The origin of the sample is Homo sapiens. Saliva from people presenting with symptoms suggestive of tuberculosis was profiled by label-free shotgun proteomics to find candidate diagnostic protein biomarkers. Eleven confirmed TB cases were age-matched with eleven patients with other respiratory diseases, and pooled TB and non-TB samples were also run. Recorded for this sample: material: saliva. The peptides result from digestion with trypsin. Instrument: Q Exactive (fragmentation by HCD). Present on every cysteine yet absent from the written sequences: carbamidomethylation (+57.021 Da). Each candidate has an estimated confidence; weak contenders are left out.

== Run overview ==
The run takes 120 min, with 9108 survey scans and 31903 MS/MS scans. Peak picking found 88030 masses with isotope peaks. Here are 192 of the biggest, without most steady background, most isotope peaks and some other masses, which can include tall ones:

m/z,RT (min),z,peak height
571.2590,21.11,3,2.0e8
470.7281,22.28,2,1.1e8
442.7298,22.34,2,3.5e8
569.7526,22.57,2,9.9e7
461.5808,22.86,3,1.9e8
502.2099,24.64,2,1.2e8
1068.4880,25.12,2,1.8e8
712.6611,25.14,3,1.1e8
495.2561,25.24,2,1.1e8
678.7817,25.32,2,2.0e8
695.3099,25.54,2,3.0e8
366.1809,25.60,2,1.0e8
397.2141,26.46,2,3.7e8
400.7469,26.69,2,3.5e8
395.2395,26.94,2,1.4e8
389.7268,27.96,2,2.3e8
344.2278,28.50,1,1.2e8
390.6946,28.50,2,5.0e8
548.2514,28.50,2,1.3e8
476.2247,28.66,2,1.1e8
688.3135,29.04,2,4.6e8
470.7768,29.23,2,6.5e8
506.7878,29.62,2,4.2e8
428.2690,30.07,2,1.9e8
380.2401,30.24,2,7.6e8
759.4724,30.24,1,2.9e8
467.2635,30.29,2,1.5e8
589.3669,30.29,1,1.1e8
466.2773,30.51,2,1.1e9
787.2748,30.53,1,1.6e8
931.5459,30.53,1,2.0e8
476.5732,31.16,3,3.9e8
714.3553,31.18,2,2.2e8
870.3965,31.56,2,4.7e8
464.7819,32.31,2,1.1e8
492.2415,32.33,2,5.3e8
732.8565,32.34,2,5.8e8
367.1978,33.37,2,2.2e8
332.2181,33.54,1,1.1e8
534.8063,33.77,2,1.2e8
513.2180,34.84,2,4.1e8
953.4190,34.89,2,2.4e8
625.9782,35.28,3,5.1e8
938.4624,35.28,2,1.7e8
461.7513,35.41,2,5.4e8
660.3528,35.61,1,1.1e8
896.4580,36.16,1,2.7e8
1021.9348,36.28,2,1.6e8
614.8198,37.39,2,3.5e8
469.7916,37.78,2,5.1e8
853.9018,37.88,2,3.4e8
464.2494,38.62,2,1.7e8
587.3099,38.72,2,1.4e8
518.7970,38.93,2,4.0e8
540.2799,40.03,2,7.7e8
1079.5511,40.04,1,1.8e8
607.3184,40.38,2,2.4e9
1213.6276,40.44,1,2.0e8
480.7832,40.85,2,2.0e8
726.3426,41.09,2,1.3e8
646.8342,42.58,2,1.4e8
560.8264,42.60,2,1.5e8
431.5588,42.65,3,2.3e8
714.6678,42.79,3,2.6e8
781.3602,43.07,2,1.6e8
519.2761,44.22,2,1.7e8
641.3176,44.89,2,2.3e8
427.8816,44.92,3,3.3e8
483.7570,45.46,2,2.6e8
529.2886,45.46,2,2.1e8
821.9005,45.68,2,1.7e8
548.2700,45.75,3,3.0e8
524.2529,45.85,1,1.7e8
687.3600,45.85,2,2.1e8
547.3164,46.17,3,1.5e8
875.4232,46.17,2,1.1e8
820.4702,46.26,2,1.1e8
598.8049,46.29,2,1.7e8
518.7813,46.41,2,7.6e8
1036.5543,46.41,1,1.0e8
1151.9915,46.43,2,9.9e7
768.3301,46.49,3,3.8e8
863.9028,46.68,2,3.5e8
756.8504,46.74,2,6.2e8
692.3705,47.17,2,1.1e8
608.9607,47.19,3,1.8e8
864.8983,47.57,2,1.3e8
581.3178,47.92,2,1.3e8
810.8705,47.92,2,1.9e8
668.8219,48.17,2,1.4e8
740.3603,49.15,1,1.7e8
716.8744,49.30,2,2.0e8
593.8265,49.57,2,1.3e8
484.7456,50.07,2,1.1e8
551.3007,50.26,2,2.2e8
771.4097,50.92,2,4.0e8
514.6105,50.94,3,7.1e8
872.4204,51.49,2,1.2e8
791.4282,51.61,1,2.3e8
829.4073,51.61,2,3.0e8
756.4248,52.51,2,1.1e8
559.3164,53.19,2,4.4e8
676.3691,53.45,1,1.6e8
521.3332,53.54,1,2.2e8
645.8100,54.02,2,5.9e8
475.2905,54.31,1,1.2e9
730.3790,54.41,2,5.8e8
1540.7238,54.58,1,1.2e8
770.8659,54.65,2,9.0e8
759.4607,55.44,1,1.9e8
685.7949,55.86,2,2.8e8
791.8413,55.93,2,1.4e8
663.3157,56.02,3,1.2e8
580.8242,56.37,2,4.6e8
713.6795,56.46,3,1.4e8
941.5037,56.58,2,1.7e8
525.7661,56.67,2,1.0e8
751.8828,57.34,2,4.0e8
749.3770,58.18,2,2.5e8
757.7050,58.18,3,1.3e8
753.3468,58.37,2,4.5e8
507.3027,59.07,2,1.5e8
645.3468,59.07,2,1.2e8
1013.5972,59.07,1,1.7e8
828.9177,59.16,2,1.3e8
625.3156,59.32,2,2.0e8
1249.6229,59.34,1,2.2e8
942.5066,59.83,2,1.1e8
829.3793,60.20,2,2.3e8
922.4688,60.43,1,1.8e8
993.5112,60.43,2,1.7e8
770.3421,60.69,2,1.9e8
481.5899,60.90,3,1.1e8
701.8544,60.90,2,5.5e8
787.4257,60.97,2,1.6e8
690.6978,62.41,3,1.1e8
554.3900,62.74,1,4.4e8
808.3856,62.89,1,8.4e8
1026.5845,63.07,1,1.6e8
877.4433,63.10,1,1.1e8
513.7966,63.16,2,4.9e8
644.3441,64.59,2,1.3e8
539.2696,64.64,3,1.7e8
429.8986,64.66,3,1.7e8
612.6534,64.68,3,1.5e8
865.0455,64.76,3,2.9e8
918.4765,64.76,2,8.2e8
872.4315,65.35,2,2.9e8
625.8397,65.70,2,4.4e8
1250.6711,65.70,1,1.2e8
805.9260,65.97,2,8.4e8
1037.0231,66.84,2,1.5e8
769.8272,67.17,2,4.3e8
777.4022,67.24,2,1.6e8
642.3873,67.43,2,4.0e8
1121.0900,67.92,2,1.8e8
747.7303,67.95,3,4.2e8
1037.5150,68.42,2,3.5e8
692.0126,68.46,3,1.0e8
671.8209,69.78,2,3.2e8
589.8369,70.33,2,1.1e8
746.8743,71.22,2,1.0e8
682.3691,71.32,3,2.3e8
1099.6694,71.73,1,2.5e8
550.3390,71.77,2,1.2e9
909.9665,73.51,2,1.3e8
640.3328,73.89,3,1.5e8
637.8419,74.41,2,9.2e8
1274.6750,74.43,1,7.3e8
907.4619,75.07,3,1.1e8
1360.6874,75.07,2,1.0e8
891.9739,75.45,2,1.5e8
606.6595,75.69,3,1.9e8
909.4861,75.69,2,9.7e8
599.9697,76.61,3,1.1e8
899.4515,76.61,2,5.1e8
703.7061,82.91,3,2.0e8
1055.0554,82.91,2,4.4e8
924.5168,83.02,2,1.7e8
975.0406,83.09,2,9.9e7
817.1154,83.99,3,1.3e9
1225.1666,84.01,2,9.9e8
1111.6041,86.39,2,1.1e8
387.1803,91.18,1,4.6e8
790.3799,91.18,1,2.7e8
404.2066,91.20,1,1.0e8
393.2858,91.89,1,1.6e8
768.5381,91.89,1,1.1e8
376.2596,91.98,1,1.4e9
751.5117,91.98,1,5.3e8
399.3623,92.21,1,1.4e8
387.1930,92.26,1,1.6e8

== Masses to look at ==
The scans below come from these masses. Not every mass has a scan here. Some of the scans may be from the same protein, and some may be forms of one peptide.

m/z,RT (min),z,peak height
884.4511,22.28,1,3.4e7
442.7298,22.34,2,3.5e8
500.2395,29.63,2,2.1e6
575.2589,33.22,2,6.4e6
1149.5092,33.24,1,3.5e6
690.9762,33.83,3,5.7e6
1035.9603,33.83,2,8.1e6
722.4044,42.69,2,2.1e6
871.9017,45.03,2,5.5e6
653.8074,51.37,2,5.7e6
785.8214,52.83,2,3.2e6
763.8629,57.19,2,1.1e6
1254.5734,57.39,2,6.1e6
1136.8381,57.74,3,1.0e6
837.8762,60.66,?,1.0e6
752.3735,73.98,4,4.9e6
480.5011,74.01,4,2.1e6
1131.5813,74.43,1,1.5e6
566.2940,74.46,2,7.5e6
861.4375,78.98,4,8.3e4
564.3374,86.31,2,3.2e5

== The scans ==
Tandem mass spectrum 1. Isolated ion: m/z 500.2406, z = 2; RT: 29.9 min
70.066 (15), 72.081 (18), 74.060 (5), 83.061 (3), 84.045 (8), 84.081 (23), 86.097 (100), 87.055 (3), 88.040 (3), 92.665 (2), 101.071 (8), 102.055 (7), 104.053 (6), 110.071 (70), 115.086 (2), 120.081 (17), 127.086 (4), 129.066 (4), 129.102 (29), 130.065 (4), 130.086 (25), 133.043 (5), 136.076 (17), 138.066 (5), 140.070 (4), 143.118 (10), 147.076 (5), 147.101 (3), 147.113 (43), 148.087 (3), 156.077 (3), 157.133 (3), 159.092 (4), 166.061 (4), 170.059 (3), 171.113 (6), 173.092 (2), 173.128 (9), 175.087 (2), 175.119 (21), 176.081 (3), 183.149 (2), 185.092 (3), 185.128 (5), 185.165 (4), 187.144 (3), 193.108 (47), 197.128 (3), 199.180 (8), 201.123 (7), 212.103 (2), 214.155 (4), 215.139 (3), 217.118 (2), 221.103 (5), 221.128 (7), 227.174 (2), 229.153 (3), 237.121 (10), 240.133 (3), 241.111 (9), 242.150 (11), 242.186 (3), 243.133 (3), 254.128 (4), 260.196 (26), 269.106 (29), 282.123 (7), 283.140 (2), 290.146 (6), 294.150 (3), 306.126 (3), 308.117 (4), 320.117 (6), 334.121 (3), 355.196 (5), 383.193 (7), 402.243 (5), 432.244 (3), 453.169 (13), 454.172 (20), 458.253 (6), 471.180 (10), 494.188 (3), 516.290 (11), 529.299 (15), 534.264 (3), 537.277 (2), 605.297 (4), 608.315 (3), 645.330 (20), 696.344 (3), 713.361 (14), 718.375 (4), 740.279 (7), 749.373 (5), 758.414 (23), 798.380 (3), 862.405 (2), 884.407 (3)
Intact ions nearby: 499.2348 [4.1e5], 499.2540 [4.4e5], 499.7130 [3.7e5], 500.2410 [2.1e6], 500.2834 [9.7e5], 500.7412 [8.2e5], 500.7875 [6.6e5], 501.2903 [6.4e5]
Sequence: HMW[+15.9949]PGDIK (good); else HM[+15.9949]WPGDIK (speculative)
Source protein: Alpha-amylase 1A (AMY1A, P0DUB6) (or a close relative)
Labelled peaks, assuming the first: 147.113 y1+, 260.196 y2+, 432.244 y4+, 529.299 y5+, 862.405 y7+, 269.106 b2+, 471.180 b3+, 740.279 b6+, 129.102 y1-H2O+, 130.086 y1-NH3+, 242.186 y2-H2O+, 713.361 y6-H2O+, 453.169 b3-H2O+, 241.111 a2+, 306.126 int MW[+15.9949]-CO, 334.121 int MW[+15.9949], 383.193 int PGDI, 70.066 P immonium, 84.081 K-NH3 immonium, 86.097 L/I immonium, 88.040 D immonium, 104.053 M immonium, 110.071 H immonium, 159.092 W immonium

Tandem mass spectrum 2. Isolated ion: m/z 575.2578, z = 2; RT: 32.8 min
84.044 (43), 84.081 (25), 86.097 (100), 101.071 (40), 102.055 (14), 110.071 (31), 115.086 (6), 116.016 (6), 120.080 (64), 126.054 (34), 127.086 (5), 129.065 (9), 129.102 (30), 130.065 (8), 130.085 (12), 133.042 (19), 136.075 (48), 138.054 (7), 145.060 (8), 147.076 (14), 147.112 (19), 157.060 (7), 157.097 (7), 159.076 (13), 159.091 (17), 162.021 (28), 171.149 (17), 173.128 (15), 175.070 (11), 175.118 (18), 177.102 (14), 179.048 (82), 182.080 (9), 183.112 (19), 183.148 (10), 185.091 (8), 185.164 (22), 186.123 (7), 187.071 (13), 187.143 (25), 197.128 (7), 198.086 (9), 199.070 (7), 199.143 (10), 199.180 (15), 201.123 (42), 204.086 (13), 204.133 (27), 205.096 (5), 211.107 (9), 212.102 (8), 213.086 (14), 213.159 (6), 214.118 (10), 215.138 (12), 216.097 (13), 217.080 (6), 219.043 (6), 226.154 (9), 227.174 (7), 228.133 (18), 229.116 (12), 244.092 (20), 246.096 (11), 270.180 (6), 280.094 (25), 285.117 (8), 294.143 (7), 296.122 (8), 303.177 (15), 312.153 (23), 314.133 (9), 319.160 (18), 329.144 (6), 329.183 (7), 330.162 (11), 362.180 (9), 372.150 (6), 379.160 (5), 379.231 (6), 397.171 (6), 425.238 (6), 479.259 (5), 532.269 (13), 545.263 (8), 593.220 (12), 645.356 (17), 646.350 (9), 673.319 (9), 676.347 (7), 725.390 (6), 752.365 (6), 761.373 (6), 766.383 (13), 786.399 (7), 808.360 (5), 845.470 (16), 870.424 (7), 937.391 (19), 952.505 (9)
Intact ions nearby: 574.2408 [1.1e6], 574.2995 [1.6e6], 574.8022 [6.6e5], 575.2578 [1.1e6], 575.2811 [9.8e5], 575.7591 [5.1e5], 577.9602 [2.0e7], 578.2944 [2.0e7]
Sequence: EVTINPDTTC (firm)
Source protein: Alpha-amylase 1A (AMY1A, P0DUB6) (or a close relative)
Labelled peaks: 179.048 y1+, 280.094 y2+, 593.220 y5+, 229.116 b2+, 330.162 b3+, 870.424 b8+, 211.107 b2-H2O+, 312.153 b3-H2O+, 425.238 b4-H2O+, 102.055 a1+, 201.123 a2+, 296.122 int PDT-H2O, 314.133 int PDT, 84.044 E-H2O immonium, 86.097 L/I immonium, 133.042 C(cam) immonium

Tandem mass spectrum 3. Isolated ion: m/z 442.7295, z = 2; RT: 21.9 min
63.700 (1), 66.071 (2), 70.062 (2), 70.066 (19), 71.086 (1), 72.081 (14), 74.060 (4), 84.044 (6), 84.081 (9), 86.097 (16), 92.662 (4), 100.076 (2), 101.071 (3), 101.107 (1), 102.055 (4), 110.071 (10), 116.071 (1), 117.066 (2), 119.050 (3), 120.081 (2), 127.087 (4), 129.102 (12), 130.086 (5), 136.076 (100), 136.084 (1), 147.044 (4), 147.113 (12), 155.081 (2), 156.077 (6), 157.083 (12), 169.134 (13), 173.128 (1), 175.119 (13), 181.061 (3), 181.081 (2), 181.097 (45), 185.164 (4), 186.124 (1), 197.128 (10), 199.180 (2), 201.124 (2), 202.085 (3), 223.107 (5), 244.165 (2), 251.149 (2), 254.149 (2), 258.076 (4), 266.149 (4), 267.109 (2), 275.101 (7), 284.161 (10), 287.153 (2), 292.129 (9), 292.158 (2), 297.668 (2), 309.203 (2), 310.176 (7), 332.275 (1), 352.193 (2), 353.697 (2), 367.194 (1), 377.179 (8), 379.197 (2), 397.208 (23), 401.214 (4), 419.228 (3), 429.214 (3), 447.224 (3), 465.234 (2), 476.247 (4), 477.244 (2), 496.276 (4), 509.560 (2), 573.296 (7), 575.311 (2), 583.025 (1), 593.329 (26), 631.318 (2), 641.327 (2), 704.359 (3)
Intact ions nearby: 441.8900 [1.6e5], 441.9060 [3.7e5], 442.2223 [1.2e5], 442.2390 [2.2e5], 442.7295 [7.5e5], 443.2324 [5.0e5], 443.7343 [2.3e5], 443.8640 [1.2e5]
Sequence: YQPVSYK (firm)
Source protein: Alpha-amylase 1A (AMY1A, P0DUB6) (or a close relative)
Labelled peaks: 147.113 y1+, 310.176 y2+, 397.208 y3+, 496.276 y4+, 593.329 y5+, 292.129 b2+, 129.102 y1-H2O+, 130.086 y1-NH3+, 379.197 y3-H2O+, 704.359 y6-NH3+, 352.193 y6-H2O++, 275.101 b2-NH3+, 169.134 int PV-CO, 197.128 int PV, 266.149 int PVS-H2O, 284.161 int PVS, 447.224 int PVSY, 70.066 P immonium, 72.081 V immonium, 84.044 Q-NH3 immonium, 84.081 K-NH3 immonium, 101.071 Q immonium, 101.107 K immonium, 136.076 Y immonium

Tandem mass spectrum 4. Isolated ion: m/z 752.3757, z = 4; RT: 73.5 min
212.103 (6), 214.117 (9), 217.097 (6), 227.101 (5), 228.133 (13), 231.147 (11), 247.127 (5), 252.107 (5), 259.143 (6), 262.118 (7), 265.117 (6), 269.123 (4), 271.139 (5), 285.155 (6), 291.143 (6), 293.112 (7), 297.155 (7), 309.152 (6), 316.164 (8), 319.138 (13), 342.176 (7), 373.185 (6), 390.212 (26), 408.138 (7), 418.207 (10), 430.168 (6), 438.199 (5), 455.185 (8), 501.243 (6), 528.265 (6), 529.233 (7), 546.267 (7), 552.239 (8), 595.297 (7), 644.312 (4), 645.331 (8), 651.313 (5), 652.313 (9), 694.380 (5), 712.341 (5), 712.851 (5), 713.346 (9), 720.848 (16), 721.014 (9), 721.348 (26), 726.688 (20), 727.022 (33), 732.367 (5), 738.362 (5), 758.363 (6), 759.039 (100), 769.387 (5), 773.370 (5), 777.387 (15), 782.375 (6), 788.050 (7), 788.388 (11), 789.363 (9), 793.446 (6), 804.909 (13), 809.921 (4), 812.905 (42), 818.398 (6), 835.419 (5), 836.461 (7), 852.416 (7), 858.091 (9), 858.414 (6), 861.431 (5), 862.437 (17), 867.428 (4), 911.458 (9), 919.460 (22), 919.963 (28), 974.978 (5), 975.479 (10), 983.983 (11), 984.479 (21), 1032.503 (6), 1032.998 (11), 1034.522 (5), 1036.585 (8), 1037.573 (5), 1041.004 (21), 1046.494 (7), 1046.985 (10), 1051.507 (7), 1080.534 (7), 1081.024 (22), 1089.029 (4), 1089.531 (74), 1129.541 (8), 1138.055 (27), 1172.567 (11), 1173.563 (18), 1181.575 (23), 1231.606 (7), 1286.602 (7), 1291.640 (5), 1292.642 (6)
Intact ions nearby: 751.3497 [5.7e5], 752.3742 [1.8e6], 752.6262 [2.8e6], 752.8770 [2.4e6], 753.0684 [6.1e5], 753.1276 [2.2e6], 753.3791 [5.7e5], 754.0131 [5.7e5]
Sequence: GFGGVQVSPPNENVAIHNPFRPW[+15.9949]WER (speculative); else GFGGVQVSPPNENVAIHNPFRPWW[+15.9949]ER (speculative)
Source protein: Alpha-amylase 1A (AMY1A, P0DUB6) (or a close relative), if the peptide is right
Labelled peaks, assuming the first: 789.363 y5+, 595.297 y8++, 652.313 y9++, 720.848 y10++, 777.387 y11++, 812.905 y12++, 862.437 y13++, 919.460 y14++, 983.983 y15++, 1041.004 y16++, 1089.531 y17++, 726.688 y17+++, 1138.055 y18++, 759.039 y18+++, 1181.575 y19++, 788.050 y19+++, 262.118 b3+, 319.138 b4+, 418.207 b5+, 546.267 b6+, 645.331 b7+, 732.367 b8+, 1172.567 y8-NH3+, 1286.602 y9-NH3+, 974.978 y15-H2O++, 1081.024 y17-NH3++, 1129.541 y18-NH3++, 529.233 b6-NH3+, 291.143 a4+, 390.212 a5+, 212.103 int PN, 214.117 int NV, 228.133 int VQ, 252.107 int HN, 285.155 int GVQ, 309.152 int PPN, 342.176 int GGVQ, 438.199 int PPNE, 455.185 int PNEN, 552.239 int PPNEN, 721.348 y10++ iso1, 727.022 y17+++ iso1, 788.388 y19+++ iso1, 919.963 y14++ iso1, 975.479 y15-H2O++ iso1, 984.479 y15++ iso1

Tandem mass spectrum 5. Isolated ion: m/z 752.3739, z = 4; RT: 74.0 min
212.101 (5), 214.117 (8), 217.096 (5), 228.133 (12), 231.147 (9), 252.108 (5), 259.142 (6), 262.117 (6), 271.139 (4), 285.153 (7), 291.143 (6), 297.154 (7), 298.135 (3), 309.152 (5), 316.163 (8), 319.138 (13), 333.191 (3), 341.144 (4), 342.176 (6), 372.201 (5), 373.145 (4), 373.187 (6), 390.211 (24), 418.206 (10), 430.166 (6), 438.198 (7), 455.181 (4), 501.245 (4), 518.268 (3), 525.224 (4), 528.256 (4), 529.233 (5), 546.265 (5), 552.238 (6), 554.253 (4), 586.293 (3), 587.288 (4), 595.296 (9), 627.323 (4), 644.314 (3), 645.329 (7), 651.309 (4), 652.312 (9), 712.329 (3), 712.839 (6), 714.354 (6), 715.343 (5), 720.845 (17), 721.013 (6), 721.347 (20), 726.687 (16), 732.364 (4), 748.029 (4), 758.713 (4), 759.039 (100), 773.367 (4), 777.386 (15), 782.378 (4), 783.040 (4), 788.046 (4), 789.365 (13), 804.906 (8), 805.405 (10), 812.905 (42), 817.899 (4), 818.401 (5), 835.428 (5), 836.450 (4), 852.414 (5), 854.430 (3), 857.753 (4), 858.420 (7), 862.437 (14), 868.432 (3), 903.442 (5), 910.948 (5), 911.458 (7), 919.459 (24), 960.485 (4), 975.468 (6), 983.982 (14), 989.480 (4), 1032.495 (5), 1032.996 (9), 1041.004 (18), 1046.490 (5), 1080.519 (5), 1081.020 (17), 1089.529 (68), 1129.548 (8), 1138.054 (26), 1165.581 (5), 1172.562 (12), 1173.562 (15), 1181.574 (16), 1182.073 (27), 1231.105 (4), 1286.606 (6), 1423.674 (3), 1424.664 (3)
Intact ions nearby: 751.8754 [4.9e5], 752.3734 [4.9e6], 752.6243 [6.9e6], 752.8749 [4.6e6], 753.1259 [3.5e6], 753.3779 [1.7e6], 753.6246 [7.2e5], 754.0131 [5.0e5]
Sequence: GFGGVQVSPPNENVAIHNPFRPW[+15.9949]WER (speculative); else GFGGVQVSPPNENVAIHNPFRPWW[+15.9949]ER (speculative)
Source protein: Alpha-amylase 1A (AMY1A, P0DUB6) (or a close relative), if the peptide is right
Labelled peaks, assuming the first: 789.365 y5+, 595.296 y8++, 652.312 y9++, 720.845 y10++, 777.386 y11++, 812.905 y12++, 862.437 y13++, 919.459 y14++, 983.982 y15++, 1041.004 y16++, 1089.529 y17++, 726.687 y17+++, 1138.054 y18++, 759.039 y18+++, 1181.574 y19++, 788.046 y19+++, 1231.105 y20++, 262.117 b3+, 319.138 b4+, 418.206 b5+, 546.265 b6+, 645.329 b7+, 732.364 b8+, 1172.562 y8-NH3+, 586.293 y8-H2O++, 1286.606 y9-NH3+, 712.329 y10-NH3++, 910.948 y14-NH3++, 975.468 y15-NH3++, 1032.495 y16-NH3++, 1080.519 y17-H2O++, 1081.020 y17-NH3++, 1129.548 y18-NH3++, 528.256 b6-H2O+, 529.233 b6-NH3+, 627.323 b7-H2O+, 714.354 b8-H2O+, 715.343 b8-NH3+, 291.143 a4+, 390.211 a5+, 518.268 a6+, 212.101 int PN, 214.117 int NV, 228.133 int VQ, 252.108 int HN, 285.153 int GVQ, 309.152 int PPN, 341.144 int PNE, 342.176 int GGVQ, 438.198 int PPNE, 552.238 int PPNEN, 554.253 int PNENV, 651.309 int PPNENV, 721.347 y10++ iso1, 1032.996 y16-NH3++ iso1, 1173.562 y8-NH3+ iso1, 1182.073 y19++ iso1

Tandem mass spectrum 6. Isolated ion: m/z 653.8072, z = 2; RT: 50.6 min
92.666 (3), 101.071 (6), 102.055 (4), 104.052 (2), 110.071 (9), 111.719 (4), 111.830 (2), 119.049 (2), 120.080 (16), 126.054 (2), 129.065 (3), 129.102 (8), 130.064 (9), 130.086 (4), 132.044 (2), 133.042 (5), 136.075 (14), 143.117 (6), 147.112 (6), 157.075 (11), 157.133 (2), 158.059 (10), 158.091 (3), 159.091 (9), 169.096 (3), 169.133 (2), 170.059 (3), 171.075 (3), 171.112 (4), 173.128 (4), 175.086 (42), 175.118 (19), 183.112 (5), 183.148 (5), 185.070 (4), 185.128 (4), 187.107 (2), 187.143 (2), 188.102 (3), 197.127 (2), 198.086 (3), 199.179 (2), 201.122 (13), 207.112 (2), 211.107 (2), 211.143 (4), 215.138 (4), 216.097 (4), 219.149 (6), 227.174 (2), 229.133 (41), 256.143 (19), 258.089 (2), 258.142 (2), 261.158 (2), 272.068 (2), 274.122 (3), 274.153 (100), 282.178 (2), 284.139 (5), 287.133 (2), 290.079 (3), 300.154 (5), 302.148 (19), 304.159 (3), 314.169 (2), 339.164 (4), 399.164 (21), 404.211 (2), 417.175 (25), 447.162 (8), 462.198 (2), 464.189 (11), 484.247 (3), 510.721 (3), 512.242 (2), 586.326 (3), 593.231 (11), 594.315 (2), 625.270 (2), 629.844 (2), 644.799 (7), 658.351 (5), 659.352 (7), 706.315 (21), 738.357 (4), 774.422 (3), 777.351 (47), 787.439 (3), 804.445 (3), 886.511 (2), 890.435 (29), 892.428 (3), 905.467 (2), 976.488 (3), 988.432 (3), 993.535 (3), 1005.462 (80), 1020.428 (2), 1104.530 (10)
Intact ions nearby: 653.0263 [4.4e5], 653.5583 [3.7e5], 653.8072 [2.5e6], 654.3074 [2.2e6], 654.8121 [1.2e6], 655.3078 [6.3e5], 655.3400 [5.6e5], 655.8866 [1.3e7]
Sequence: W[+15.9949]VDIALECER (good)
Source protein: Alpha-amylase 1A (AMY1A, P0DUB6) (or a close relative)
Labelled peaks: 175.118 y1+, 304.159 y2+, 464.189 y3+, 593.231 y4+, 706.315 y5+, 777.351 y6+, 890.435 y7+, 1005.462 y8+, 1104.530 y9+, 302.148 b2+, 417.175 b3+, 158.091 y1-NH3+, 287.133 y2-NH3+, 447.162 y3-NH3+, 988.432 y8-NH3+, 284.139 b2-H2O+, 399.164 b3-H2O+, 512.242 b4-H2O+, 175.086 a1+, 274.153 a2+, 644.799 parent-H2O++, 157.133 int IA-CO, 185.128 int IA, 272.068 int EC-H2O, 290.079 int EC, 300.154 int DIA, 314.169 int ALE, 102.055 E immonium, 133.042 C(cam) immonium, 159.091 W immonium

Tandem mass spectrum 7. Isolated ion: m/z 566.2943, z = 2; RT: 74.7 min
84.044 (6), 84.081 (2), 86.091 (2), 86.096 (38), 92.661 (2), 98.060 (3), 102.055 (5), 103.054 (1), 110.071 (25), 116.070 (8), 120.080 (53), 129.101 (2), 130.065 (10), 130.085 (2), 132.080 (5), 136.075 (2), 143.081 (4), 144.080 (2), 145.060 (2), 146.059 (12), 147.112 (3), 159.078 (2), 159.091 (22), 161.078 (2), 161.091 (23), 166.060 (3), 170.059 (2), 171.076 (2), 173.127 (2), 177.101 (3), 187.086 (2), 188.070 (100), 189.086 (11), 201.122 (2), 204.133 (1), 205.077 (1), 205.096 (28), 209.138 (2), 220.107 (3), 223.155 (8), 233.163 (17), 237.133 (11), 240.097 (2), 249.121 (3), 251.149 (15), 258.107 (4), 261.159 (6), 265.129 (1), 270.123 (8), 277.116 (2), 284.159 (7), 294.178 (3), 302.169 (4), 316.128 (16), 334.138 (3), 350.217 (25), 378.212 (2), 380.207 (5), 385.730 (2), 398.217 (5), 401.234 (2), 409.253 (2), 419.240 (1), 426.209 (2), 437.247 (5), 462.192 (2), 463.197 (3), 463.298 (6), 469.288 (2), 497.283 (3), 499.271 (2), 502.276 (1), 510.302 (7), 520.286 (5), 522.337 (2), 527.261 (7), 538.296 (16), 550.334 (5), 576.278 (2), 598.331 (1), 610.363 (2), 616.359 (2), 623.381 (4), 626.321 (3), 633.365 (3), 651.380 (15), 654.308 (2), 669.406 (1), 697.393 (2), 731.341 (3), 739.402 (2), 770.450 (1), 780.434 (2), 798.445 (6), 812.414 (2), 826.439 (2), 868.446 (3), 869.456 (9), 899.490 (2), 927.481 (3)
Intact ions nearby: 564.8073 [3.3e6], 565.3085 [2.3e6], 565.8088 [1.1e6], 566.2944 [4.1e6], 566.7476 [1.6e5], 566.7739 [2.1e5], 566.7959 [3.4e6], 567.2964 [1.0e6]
Sequence: TSIVHLFEW (firm)
Source protein: Alpha-amylase 1A (AMY1A, P0DUB6) (or a close relative)
Labelled peaks: 205.096 y1+, 334.138 y2+, 731.341 y5+, 189.086 b2+, 302.169 b3+, 401.234 b4+, 538.296 b5+, 651.380 b6+, 798.445 b7+, 927.481 b8+, 187.086 y1-H2O+, 316.128 y2-H2O+, 463.197 y3-H2O+, 576.278 y4-H2O+, 812.414 y6-H2O+, 171.076 b2-H2O+, 284.159 b3-H2O+, 520.286 b5-H2O+, 633.365 b6-H2O+, 780.434 b7-H2O+, 161.091 a2+, 510.302 a5+, 623.381 a6+, 770.450 a7+, 899.490 a8+, 173.127 int SI-CO, 201.122 int SI, 209.138 int VH-CO, 223.155 int HL-CO, 233.163 int LF-CO, 237.133 int VH, 249.121 int FE-CO, 251.149 int HL, 261.159 int LF, 277.116 int FE, 350.217 int IVH, 398.217 int HLF, 437.247 int SIVH, 463.298 int IVHL, 497.283 int VHLF, 527.261 int HLFE, 84.044 E-H2O immonium, 86.096 L/I immonium, 102.055 E immonium, 110.071 H immonium, 120.080 F immonium, 159.091 W immonium

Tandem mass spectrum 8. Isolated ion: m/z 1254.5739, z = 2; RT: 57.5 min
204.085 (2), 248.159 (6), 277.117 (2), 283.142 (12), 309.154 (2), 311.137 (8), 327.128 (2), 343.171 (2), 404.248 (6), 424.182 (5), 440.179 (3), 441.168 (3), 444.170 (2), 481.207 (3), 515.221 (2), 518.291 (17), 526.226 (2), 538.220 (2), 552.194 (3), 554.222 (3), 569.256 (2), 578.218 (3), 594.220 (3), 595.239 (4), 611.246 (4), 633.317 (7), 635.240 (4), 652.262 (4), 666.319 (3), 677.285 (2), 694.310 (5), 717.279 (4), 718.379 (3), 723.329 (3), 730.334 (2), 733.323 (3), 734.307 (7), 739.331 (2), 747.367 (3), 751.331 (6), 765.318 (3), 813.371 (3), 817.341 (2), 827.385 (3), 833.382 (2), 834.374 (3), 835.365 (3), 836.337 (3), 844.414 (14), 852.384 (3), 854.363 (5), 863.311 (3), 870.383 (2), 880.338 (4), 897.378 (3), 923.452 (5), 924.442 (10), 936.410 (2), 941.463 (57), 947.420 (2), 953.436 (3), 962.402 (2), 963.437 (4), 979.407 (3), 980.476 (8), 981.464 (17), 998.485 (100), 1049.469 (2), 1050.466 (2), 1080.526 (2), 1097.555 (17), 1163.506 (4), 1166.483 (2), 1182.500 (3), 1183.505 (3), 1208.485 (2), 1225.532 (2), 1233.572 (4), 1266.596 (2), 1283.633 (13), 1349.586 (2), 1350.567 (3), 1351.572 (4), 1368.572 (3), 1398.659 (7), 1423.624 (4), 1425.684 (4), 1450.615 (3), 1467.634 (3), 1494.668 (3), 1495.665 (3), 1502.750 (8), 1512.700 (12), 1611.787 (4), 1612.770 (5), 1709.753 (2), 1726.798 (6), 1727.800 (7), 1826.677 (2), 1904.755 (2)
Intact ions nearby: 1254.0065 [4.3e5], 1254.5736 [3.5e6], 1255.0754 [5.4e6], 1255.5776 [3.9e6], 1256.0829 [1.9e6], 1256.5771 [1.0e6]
Sequence: no peptide assigned

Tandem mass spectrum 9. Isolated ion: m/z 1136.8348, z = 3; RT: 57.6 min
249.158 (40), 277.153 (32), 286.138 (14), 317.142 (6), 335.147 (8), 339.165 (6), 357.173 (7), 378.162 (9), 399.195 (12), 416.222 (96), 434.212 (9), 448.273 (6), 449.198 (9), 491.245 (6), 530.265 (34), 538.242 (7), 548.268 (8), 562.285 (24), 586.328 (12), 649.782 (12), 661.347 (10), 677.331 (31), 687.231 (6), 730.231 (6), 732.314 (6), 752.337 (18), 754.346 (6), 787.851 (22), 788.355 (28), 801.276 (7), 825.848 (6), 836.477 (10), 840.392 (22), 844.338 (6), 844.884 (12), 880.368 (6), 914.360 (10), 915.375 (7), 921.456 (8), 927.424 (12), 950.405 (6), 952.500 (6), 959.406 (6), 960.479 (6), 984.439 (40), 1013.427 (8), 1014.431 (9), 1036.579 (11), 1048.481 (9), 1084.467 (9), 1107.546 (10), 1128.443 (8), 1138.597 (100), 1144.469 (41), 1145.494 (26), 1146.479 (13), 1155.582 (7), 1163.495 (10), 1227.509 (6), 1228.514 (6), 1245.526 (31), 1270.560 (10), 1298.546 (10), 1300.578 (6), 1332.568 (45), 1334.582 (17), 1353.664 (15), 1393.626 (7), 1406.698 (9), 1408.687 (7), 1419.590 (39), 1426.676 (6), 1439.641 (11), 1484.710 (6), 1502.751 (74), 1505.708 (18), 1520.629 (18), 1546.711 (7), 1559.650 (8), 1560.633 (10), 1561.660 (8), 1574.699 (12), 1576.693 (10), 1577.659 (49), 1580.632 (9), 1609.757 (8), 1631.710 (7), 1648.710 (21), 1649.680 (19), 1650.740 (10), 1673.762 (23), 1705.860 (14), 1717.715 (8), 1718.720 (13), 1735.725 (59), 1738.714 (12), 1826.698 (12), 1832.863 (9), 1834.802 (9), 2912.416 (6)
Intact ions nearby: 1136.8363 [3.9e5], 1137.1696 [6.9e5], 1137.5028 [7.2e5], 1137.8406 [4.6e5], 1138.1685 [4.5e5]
Sequence: IYVDAVINHM[+15.9949]CGNAVSAGTSSTCGSYFNPGSR (firm)
Source protein: Alpha-amylase 1A (AMY1A, P0DUB6) (or a close relative)
Labelled peaks: 416.222 y4+, 530.265 y5+, 677.331 y6+, 339.165 y6++, 840.392 y7+, 927.424 y8+, 984.439 y9+, 1144.469 y10+, 1245.526 y11+, 1332.568 y12+, 1419.590 y13+, 1520.629 y14+, 1577.659 y15+, 1648.710 y16+, 1735.725 y17+, 1834.802 y18+, 277.153 b2+, 491.245 b4+, 562.285 b5+, 661.347 b6+, 752.337 b13++, 1574.699 b14+, 787.851 b14++, 1673.762 b15+, 399.195 y4-NH3+, 1227.509 y11-H2O+, 1228.514 y11-NH3+, 1559.650 y15-H2O+, 1560.633 y15-NH3+, 1717.715 y17-H2O+, 1718.720 y17-NH3+, 249.158 a2+, 1546.711 a14+, 286.138 int VDA, 317.142 int SAGT, 378.162 int YVD, 449.198 int YVDA, 788.355 b14++ iso1

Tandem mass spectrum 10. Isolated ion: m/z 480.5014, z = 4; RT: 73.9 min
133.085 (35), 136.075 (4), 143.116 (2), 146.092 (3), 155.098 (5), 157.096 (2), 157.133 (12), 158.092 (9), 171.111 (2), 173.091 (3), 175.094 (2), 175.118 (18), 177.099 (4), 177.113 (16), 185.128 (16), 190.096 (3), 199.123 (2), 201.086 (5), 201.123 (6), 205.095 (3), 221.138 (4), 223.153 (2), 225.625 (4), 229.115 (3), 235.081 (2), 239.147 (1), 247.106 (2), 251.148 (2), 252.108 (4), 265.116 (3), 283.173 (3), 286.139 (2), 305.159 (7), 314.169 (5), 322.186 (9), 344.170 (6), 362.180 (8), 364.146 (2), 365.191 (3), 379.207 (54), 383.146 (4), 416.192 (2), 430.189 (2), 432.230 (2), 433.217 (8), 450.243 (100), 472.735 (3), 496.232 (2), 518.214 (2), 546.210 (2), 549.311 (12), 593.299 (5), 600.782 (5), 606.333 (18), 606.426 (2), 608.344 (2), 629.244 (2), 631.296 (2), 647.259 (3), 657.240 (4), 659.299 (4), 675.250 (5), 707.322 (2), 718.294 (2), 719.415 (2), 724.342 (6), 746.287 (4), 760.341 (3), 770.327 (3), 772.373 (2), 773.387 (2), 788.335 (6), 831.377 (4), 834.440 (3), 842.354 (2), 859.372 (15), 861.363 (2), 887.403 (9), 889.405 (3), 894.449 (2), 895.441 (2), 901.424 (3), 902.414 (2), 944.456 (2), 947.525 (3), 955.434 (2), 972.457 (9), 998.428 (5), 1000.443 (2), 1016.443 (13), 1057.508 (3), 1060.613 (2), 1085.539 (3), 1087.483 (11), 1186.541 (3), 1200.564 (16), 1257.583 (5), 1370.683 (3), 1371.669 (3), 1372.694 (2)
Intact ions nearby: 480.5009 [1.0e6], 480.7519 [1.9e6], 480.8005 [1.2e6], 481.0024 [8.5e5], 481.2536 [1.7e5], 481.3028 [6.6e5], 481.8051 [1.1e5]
Sequence: IAEYMNHLIDIGVAGFR (firm)
Source protein: Alpha-amylase 1A (AMY1A, P0DUB6) (or a close relative)
Labelled peaks: 175.118 y1+, 322.186 y2+, 379.207 y3+, 450.243 y4+, 225.625 y4++, 549.311 y5+, 606.333 y6+, 719.415 y7+, 834.440 y8+, 947.525 y9+, 1060.613 y10+, 185.128 b2+, 314.169 b3+, 859.372 b7+, 430.189 b7++, 972.457 b8+, 1085.539 b9+, 1200.564 b10+, 600.782 b10++, 158.092 y1-NH3+, 305.159 y2-NH3+, 362.180 y3-NH3+, 432.230 y4-H2O+, 433.217 y4-NH3+, 894.449 y16-H2O++, 842.354 b7-NH3+, 955.434 b8-NH3+, 157.133 a2+, 831.377 a7+, 944.456 a8+, 143.116 int IG-CO, 157.096 int GV, 171.111 int IG, 173.091 int AE-CO, 201.086 int AE, 201.123 int ID-CO, 205.095 int GF, 223.153 int HL-CO, 229.115 int ID, 251.148 int HL, 252.108 int NH, 286.139 int DIG, 364.146 int AEY, 365.191 int NHL, 383.146 int MNH, 496.232 int MNHL, 546.210 int YMNH, 136.075 Y immonium

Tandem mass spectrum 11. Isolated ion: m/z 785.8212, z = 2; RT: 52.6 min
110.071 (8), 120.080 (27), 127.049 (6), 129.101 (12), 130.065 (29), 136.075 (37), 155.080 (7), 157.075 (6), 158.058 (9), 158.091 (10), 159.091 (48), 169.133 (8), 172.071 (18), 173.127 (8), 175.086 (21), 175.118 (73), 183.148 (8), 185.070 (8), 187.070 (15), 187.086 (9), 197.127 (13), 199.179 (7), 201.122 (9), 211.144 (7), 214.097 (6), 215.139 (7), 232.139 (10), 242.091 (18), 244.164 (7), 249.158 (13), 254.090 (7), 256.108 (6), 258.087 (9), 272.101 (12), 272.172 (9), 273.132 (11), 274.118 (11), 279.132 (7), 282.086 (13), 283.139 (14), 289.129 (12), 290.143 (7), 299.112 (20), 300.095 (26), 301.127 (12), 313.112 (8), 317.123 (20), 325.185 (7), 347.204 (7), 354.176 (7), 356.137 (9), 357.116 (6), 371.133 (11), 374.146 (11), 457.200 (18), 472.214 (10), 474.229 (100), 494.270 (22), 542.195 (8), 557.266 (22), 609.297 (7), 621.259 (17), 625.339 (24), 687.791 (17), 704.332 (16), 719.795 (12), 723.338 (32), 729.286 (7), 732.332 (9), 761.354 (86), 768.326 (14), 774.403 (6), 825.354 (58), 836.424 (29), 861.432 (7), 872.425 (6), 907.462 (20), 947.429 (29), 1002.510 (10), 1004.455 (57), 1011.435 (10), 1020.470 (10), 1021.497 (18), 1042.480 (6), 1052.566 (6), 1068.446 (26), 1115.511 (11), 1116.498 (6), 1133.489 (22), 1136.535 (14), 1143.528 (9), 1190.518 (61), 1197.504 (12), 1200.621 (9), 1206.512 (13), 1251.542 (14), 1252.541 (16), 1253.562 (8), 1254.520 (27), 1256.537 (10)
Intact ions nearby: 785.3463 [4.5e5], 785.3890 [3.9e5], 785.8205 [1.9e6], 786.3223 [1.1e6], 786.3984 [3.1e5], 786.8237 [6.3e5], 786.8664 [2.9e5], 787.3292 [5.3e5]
Sequence: NW[+15.9949]GEGWGFM[+15.9949]PSDR (fair)
Source protein: Alpha-amylase 1A (AMY1A, P0DUB6) (or a close relative), if the peptide is right
Labelled peaks: 175.118 y1+, 290.143 y2+, 474.229 y4+, 621.259 y5+, 768.326 y6+, 825.354 y7+, 1011.435 y8+, 1068.446 y9+, 1197.504 y10+, 1254.520 y11+, 317.123 b2+, 374.146 b3+, 158.091 y1-NH3+, 457.200 y4-NH3+, 557.266 y5-CH4SO+, 704.332 y6-CH4SO+, 761.354 y7-CH4SO+, 947.429 y8-CH4SO+, 1004.455 y9-CH4SO+, 1190.518 y11-CH4SO+, 719.795 y12-H2O++, 299.112 b2-H2O+, 300.095 b2-NH3+, 356.137 b3-H2O+, 357.116 b3-NH3+, 542.195 b5-H2O+, 289.129 a2+, 301.127 int GWG, 120.080 F immonium, 159.091 W immonium

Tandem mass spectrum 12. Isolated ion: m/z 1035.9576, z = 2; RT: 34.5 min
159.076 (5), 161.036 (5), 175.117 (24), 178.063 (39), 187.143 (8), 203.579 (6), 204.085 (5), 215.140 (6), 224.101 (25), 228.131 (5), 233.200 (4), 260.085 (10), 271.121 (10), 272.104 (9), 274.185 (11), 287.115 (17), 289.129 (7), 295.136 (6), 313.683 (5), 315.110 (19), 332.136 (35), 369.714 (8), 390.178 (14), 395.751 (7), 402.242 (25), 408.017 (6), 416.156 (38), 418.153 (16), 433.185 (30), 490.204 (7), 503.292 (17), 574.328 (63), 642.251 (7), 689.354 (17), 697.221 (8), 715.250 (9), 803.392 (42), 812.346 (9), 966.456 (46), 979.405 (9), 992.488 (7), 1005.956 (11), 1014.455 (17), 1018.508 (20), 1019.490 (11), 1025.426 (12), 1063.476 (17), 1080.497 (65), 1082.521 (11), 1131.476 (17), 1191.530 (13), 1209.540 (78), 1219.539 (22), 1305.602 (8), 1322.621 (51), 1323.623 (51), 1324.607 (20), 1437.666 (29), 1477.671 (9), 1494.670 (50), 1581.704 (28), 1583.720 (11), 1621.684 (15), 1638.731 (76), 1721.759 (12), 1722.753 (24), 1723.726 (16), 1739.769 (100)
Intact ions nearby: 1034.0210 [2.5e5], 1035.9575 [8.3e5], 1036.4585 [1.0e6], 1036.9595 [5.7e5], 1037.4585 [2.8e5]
Sequence: CK[+43.0058]TGSGDIENYNDATQVR (good)
Source protein: Alpha-amylase 1A (AMY1A, P0DUB6) (or a close relative)
Labelled peaks: 175.117 y1+, 274.185 y2+, 402.242 y3+, 503.292 y4+, 574.328 y5+, 689.354 y6+, 803.392 y7+, 966.456 y8+, 1080.497 y9+, 1209.540 y10+, 1322.621 y11+, 1494.670 y13+, 1581.704 y14+, 1638.731 y15+, 1739.769 y16+, 332.136 b2+, 433.185 b3+, 490.204 b4+, 1063.476 y9-NH3+, 1191.530 y10-H2O+, 1305.602 y11-NH3+, 1621.684 y15-NH3+, 1721.759 y16-H2O+, 1722.753 y16-NH3+, 315.110 b2-NH3+, 416.156 b3-NH3+, 159.076 int TG, 228.131 int QV, 260.085 int SGD, 1323.623 y11+ iso1

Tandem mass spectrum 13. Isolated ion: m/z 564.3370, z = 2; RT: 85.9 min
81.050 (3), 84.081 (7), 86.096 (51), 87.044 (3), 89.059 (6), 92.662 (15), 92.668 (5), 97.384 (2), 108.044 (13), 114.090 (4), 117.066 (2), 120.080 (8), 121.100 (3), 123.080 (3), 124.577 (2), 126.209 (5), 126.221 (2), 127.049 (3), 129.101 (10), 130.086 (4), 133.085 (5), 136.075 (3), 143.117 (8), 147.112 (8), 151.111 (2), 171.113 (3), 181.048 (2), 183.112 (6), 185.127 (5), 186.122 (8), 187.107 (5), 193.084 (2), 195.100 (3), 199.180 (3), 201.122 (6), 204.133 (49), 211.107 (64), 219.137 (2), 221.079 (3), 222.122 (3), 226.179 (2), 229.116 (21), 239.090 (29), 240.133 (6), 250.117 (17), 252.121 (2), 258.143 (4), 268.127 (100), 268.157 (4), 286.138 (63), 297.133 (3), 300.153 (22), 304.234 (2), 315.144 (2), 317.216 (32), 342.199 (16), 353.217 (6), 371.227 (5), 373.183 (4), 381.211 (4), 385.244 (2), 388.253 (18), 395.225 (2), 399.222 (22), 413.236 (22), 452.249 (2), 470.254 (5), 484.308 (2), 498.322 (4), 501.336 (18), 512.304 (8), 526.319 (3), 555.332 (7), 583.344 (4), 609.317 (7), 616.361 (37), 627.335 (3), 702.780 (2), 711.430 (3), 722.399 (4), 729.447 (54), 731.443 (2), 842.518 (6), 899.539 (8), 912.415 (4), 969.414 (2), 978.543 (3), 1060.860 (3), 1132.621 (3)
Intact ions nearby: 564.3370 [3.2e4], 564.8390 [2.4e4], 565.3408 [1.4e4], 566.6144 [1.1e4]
Sequence: [+27.9949]-LSGLLDLALGK (fair); else LS[+27.9949]GLLDLALGK (speculative)
Source protein: Alpha-amylase 1A (AMY1A, P0DUB6)
Labelled peaks, assuming the first: 147.112 y1+, 204.133 y2+, 317.216 y3+, 388.253 y4+, 501.336 y5+, 616.361 y6+, 729.447 y7+, 229.116 b2+, 286.138 b3+, 399.222 b4+, 512.304 b5+, 627.335 b6+, 129.101 y1-H2O+, 130.086 y1-NH3+, 186.122 y2-H2O+, 187.107 y2-NH3+, 371.227 y4-NH3+, 484.308 y5-NH3+, 711.430 y7-H2O+, 211.107 b2-H2O+, 268.127 b3-H2O+, 381.211 b4-H2O+, 609.317 b6-H2O+, 722.399 b7-H2O+, 114.090 a1+, 201.122 a2+, 258.143 a3+, 555.332 parent-H2O++, 143.117 int GL-CO, 171.113 int GL, 185.127 int LA, 300.153 int DLA, 342.199 int LLD, 413.236 int LDLA, 84.081 K-NH3 immonium, 86.096 L/I immonium

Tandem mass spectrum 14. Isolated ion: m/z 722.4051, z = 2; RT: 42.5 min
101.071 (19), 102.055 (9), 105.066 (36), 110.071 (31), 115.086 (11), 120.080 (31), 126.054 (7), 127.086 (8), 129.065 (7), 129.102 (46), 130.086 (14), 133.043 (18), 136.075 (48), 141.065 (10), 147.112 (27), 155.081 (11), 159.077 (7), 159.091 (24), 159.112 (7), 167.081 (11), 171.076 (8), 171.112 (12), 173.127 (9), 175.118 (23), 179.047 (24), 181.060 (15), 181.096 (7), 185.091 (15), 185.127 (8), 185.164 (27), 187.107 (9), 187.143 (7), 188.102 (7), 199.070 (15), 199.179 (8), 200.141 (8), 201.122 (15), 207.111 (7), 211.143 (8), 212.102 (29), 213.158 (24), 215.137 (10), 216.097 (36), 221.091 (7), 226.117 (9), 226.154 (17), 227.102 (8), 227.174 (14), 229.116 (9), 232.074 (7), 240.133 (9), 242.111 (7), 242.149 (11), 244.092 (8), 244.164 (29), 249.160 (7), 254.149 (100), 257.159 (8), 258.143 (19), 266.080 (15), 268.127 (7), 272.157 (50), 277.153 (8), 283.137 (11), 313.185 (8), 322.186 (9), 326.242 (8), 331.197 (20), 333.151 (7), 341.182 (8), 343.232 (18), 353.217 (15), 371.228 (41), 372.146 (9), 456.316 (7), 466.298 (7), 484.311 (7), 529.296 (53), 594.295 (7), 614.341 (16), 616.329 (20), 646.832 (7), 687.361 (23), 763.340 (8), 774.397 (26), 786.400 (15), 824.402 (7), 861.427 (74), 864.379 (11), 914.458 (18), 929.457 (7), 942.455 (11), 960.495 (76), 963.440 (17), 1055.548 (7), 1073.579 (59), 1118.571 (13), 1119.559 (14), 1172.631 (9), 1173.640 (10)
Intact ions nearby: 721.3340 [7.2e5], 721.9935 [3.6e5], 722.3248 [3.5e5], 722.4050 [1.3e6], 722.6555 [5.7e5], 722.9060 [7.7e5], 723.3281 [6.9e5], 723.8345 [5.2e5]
Sequence: LGTVIRK[+43.0058]WNGEK (speculative)
Source protein: Alpha-amylase 1A (AMY1A, P0DUB6) (or a close relative), if the peptide is right
Labelled peaks: 147.112 y1+, 960.495 y7+, 1073.579 y8+, 171.112 b2+, 272.157 b3+, 371.228 b4+, 484.311 b5+, 129.102 y1-H2O+, 130.086 y1-NH3+, 258.143 y2-H2O+, 254.149 b3-H2O+, 353.217 b4-H2O+, 466.298 b5-H2O+, 244.164 a3+, 343.232 a4+, 456.316 a5+, 102.055 E immonium, 159.091 W immonium

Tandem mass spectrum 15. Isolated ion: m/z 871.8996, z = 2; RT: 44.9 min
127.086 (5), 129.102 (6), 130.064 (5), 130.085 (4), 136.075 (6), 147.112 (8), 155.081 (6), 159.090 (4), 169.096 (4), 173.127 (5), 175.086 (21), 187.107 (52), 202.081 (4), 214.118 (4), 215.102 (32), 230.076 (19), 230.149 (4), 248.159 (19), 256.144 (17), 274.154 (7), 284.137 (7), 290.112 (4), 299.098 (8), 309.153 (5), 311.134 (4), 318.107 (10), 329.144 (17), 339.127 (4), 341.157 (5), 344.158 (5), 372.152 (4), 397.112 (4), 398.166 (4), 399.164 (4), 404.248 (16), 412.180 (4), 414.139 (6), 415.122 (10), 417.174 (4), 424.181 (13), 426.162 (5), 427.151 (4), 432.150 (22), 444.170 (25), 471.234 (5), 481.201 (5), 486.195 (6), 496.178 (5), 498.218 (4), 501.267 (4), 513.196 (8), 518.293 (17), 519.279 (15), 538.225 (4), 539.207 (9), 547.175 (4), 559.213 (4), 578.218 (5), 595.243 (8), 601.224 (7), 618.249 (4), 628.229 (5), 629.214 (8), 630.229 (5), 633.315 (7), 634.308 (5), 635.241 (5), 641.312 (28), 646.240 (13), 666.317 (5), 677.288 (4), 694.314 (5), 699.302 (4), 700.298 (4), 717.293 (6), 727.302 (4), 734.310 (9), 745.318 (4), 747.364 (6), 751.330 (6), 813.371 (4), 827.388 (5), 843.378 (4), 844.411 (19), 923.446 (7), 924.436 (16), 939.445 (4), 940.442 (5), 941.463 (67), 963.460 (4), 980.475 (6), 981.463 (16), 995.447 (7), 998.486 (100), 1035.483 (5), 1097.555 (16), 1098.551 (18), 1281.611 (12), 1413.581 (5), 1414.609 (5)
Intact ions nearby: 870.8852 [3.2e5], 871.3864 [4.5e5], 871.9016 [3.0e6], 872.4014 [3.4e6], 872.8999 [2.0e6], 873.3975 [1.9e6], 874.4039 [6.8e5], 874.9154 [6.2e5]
Sequence: DVNDW[+15.9949]VGPPNDNGVTK (good)
Source protein: Alpha-amylase 1A (AMY1A, P0DUB6)
Labelled peaks: 147.112 y1+, 248.159 y2+, 404.248 y4+, 518.293 y5+, 633.315 y6+, 747.364 y7+, 844.411 y8+, 941.463 y9+, 471.234 y9++, 998.486 y10+, 1097.555 y11+, 215.102 b2+, 329.144 b3+, 444.170 b4+, 646.240 b5+, 745.318 b6+, 129.102 y1-H2O+, 130.085 y1-NH3+, 230.149 y2-H2O+, 501.267 y5-NH3+, 827.388 y8-NH3+, 923.446 y9-H2O+, 924.436 y9-NH3+, 980.475 y10-H2O+, 981.463 y10-NH3+, 1281.611 y12-H2O+, 641.312 y12-H2O++, 311.134 b3-H2O+, 426.162 b4-H2O+, 628.229 b5-H2O+, 629.214 b5-NH3+, 727.302 b6-H2O+, 187.107 a2+, 618.249 a5+, 127.086 int GP-CO, 155.081 int GP, 202.081 int ND-CO, 214.118 int VN, 230.076 int ND, 290.112 int DW[+15.9949]-CO, 309.153 int PPN, 318.107 int DW[+15.9949], 417.174 int DW[+15.9949]V, 424.181 int PPND, 432.150 int NDW[+15.9949], 538.225 int PPNDN, 595.243 int PPNDNG, 159.090 W immonium, 1098.551 y11+ iso1

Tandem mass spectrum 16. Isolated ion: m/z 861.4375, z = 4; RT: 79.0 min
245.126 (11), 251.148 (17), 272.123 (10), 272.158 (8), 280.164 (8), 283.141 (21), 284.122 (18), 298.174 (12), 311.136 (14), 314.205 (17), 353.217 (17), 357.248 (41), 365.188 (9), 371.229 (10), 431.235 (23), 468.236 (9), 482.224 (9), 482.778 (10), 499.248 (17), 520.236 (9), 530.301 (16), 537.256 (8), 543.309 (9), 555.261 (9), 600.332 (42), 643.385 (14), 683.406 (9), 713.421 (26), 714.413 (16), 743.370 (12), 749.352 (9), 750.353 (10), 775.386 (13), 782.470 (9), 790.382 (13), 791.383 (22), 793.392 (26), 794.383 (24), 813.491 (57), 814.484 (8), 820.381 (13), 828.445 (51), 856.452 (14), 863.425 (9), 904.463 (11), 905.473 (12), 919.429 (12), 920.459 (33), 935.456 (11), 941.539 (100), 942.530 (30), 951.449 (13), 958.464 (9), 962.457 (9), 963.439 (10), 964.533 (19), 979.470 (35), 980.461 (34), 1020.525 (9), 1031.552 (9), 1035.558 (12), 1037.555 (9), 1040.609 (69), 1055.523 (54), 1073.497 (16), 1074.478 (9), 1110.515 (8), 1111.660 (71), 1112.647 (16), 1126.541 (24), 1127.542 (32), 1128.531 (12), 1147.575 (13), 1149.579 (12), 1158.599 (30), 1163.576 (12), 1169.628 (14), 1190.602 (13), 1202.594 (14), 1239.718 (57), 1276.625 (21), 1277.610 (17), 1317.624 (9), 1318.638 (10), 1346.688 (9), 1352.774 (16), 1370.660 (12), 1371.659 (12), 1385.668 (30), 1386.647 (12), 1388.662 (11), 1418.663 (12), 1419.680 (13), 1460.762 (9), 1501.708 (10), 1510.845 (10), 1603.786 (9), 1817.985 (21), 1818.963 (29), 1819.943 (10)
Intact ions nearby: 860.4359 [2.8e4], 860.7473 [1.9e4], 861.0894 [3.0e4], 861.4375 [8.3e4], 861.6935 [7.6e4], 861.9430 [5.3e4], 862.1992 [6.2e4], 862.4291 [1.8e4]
Sequence: LHNLNSN[+0.9840]WFPEGSKPFIYQEVIDLGGEPIK (speculative); else LHNLN[+0.9840]SNWFPEGSKPFIYQEVIDLGGEPIK (speculative); else LHNLNSNWFPEGSKPFIYQEVIDLGGEPIK as its M+1 isotope (speculative); else LHN[+0.9840]LNSNWFPEGSKPFIYQEVIDLGGEPIK (speculative)
Source protein: Alpha-amylase 1A (AMY1A, P0DUB6), if the peptide is right
Labelled peaks, assuming the first: 357.248 y3+, 543.309 y5+, 272.158 y5++, 600.332 y6+, 713.421 y7+, 828.445 y8+, 941.539 y9+, 1040.609 y10+, 1169.628 y11+, 1460.762 y13+, 1817.985 y16+, 1158.599 y21++, 251.148 b2+, 365.188 b3+, 794.383 b7+, 980.461 b8+, 1127.542 b9+, 749.352 b13++, 935.456 b16++, 964.533 y17-H2O++, 962.457 b8-H2O+, 963.439 b8-NH3+, 482.224 b8-NH3++, 1110.515 b9-NH3+, 555.261 b9-H2O++, 1128.531 b19-H2O++, 284.122 int PEG, 499.248 int PEGSK

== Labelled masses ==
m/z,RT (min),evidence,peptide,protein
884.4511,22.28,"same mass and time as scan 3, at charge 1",YQPVSYK,AMY1A (or a close relative)
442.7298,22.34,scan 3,YQPVSYK,AMY1A (or a close relative)
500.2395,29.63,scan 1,HMW[+15.9949]PGDIK (site uncertain),AMY1A (or a close relative)
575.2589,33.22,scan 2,EVTINPDTTC,AMY1A (or a close relative)
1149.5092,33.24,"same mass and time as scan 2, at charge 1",EVTINPDTTC,AMY1A (or a close relative)
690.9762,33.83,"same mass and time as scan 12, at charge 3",CK[+43.0058]TGSGDIENYNDATQVR,AMY1A (or a close relative)
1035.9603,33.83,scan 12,CK[+43.0058]TGSGDIENYNDATQVR,AMY1A (or a close relative)
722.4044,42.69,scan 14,LGTVIRK[+43.0058]WNGEK (only a guess),"AMY1A (or a close relative), if the peptide is right"
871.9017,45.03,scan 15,DVNDW[+15.9949]VGPPNDNGVTK,AMY1A
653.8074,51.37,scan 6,W[+15.9949]VDIALECER,AMY1A (or a close relative)
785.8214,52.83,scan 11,NW[+15.9949]GEGWGFM[+15.9949]PSDR (uncertain),"AMY1A (or a close relative), if the peptide is right"
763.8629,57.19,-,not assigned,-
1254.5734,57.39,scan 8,not assigned,-
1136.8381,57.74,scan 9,IYVDAVINHM[+15.9949]CGNAVSAGTSSTCGSYFNPGSR,AMY1A (or a close relative)
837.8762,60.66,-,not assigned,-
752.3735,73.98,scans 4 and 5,GFGGVQVSPPNENVAIHNPFRPW[+15.9949]WER (only a guess),"AMY1A (or a close relative), if the peptide is right"
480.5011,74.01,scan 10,IAEYMNHLIDIGVAGFR,AMY1A (or a close relative)
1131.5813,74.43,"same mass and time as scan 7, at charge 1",TSIVHLFEW,AMY1A (or a close relative)
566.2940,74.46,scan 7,TSIVHLFEW,AMY1A (or a close relative)
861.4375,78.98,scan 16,LHNLNSN[+0.9840]WFPEGSKPFIYQEVIDLGGEPIK (only a guess),"AMY1A, if the peptide is right"
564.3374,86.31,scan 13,[+27.9949]-LSGLLDLALGK (site uncertain),AMY1A

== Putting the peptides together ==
- Scans 1, 2, 3, 6, 7, 9, 10, 12, 13 and 15: 10 peptides of Alpha-amylase 1A (AMY1A, P0DUB6). These scans cover residues 26-34, 36-45, 77-83, 108-139, 156-173, 177-187, 194-210, 216-223 and 368-393 of its 511 residues. 8 of the peptides could also come from a close relative. Scans 4, 5, 11, 14 and 16 may belong here too.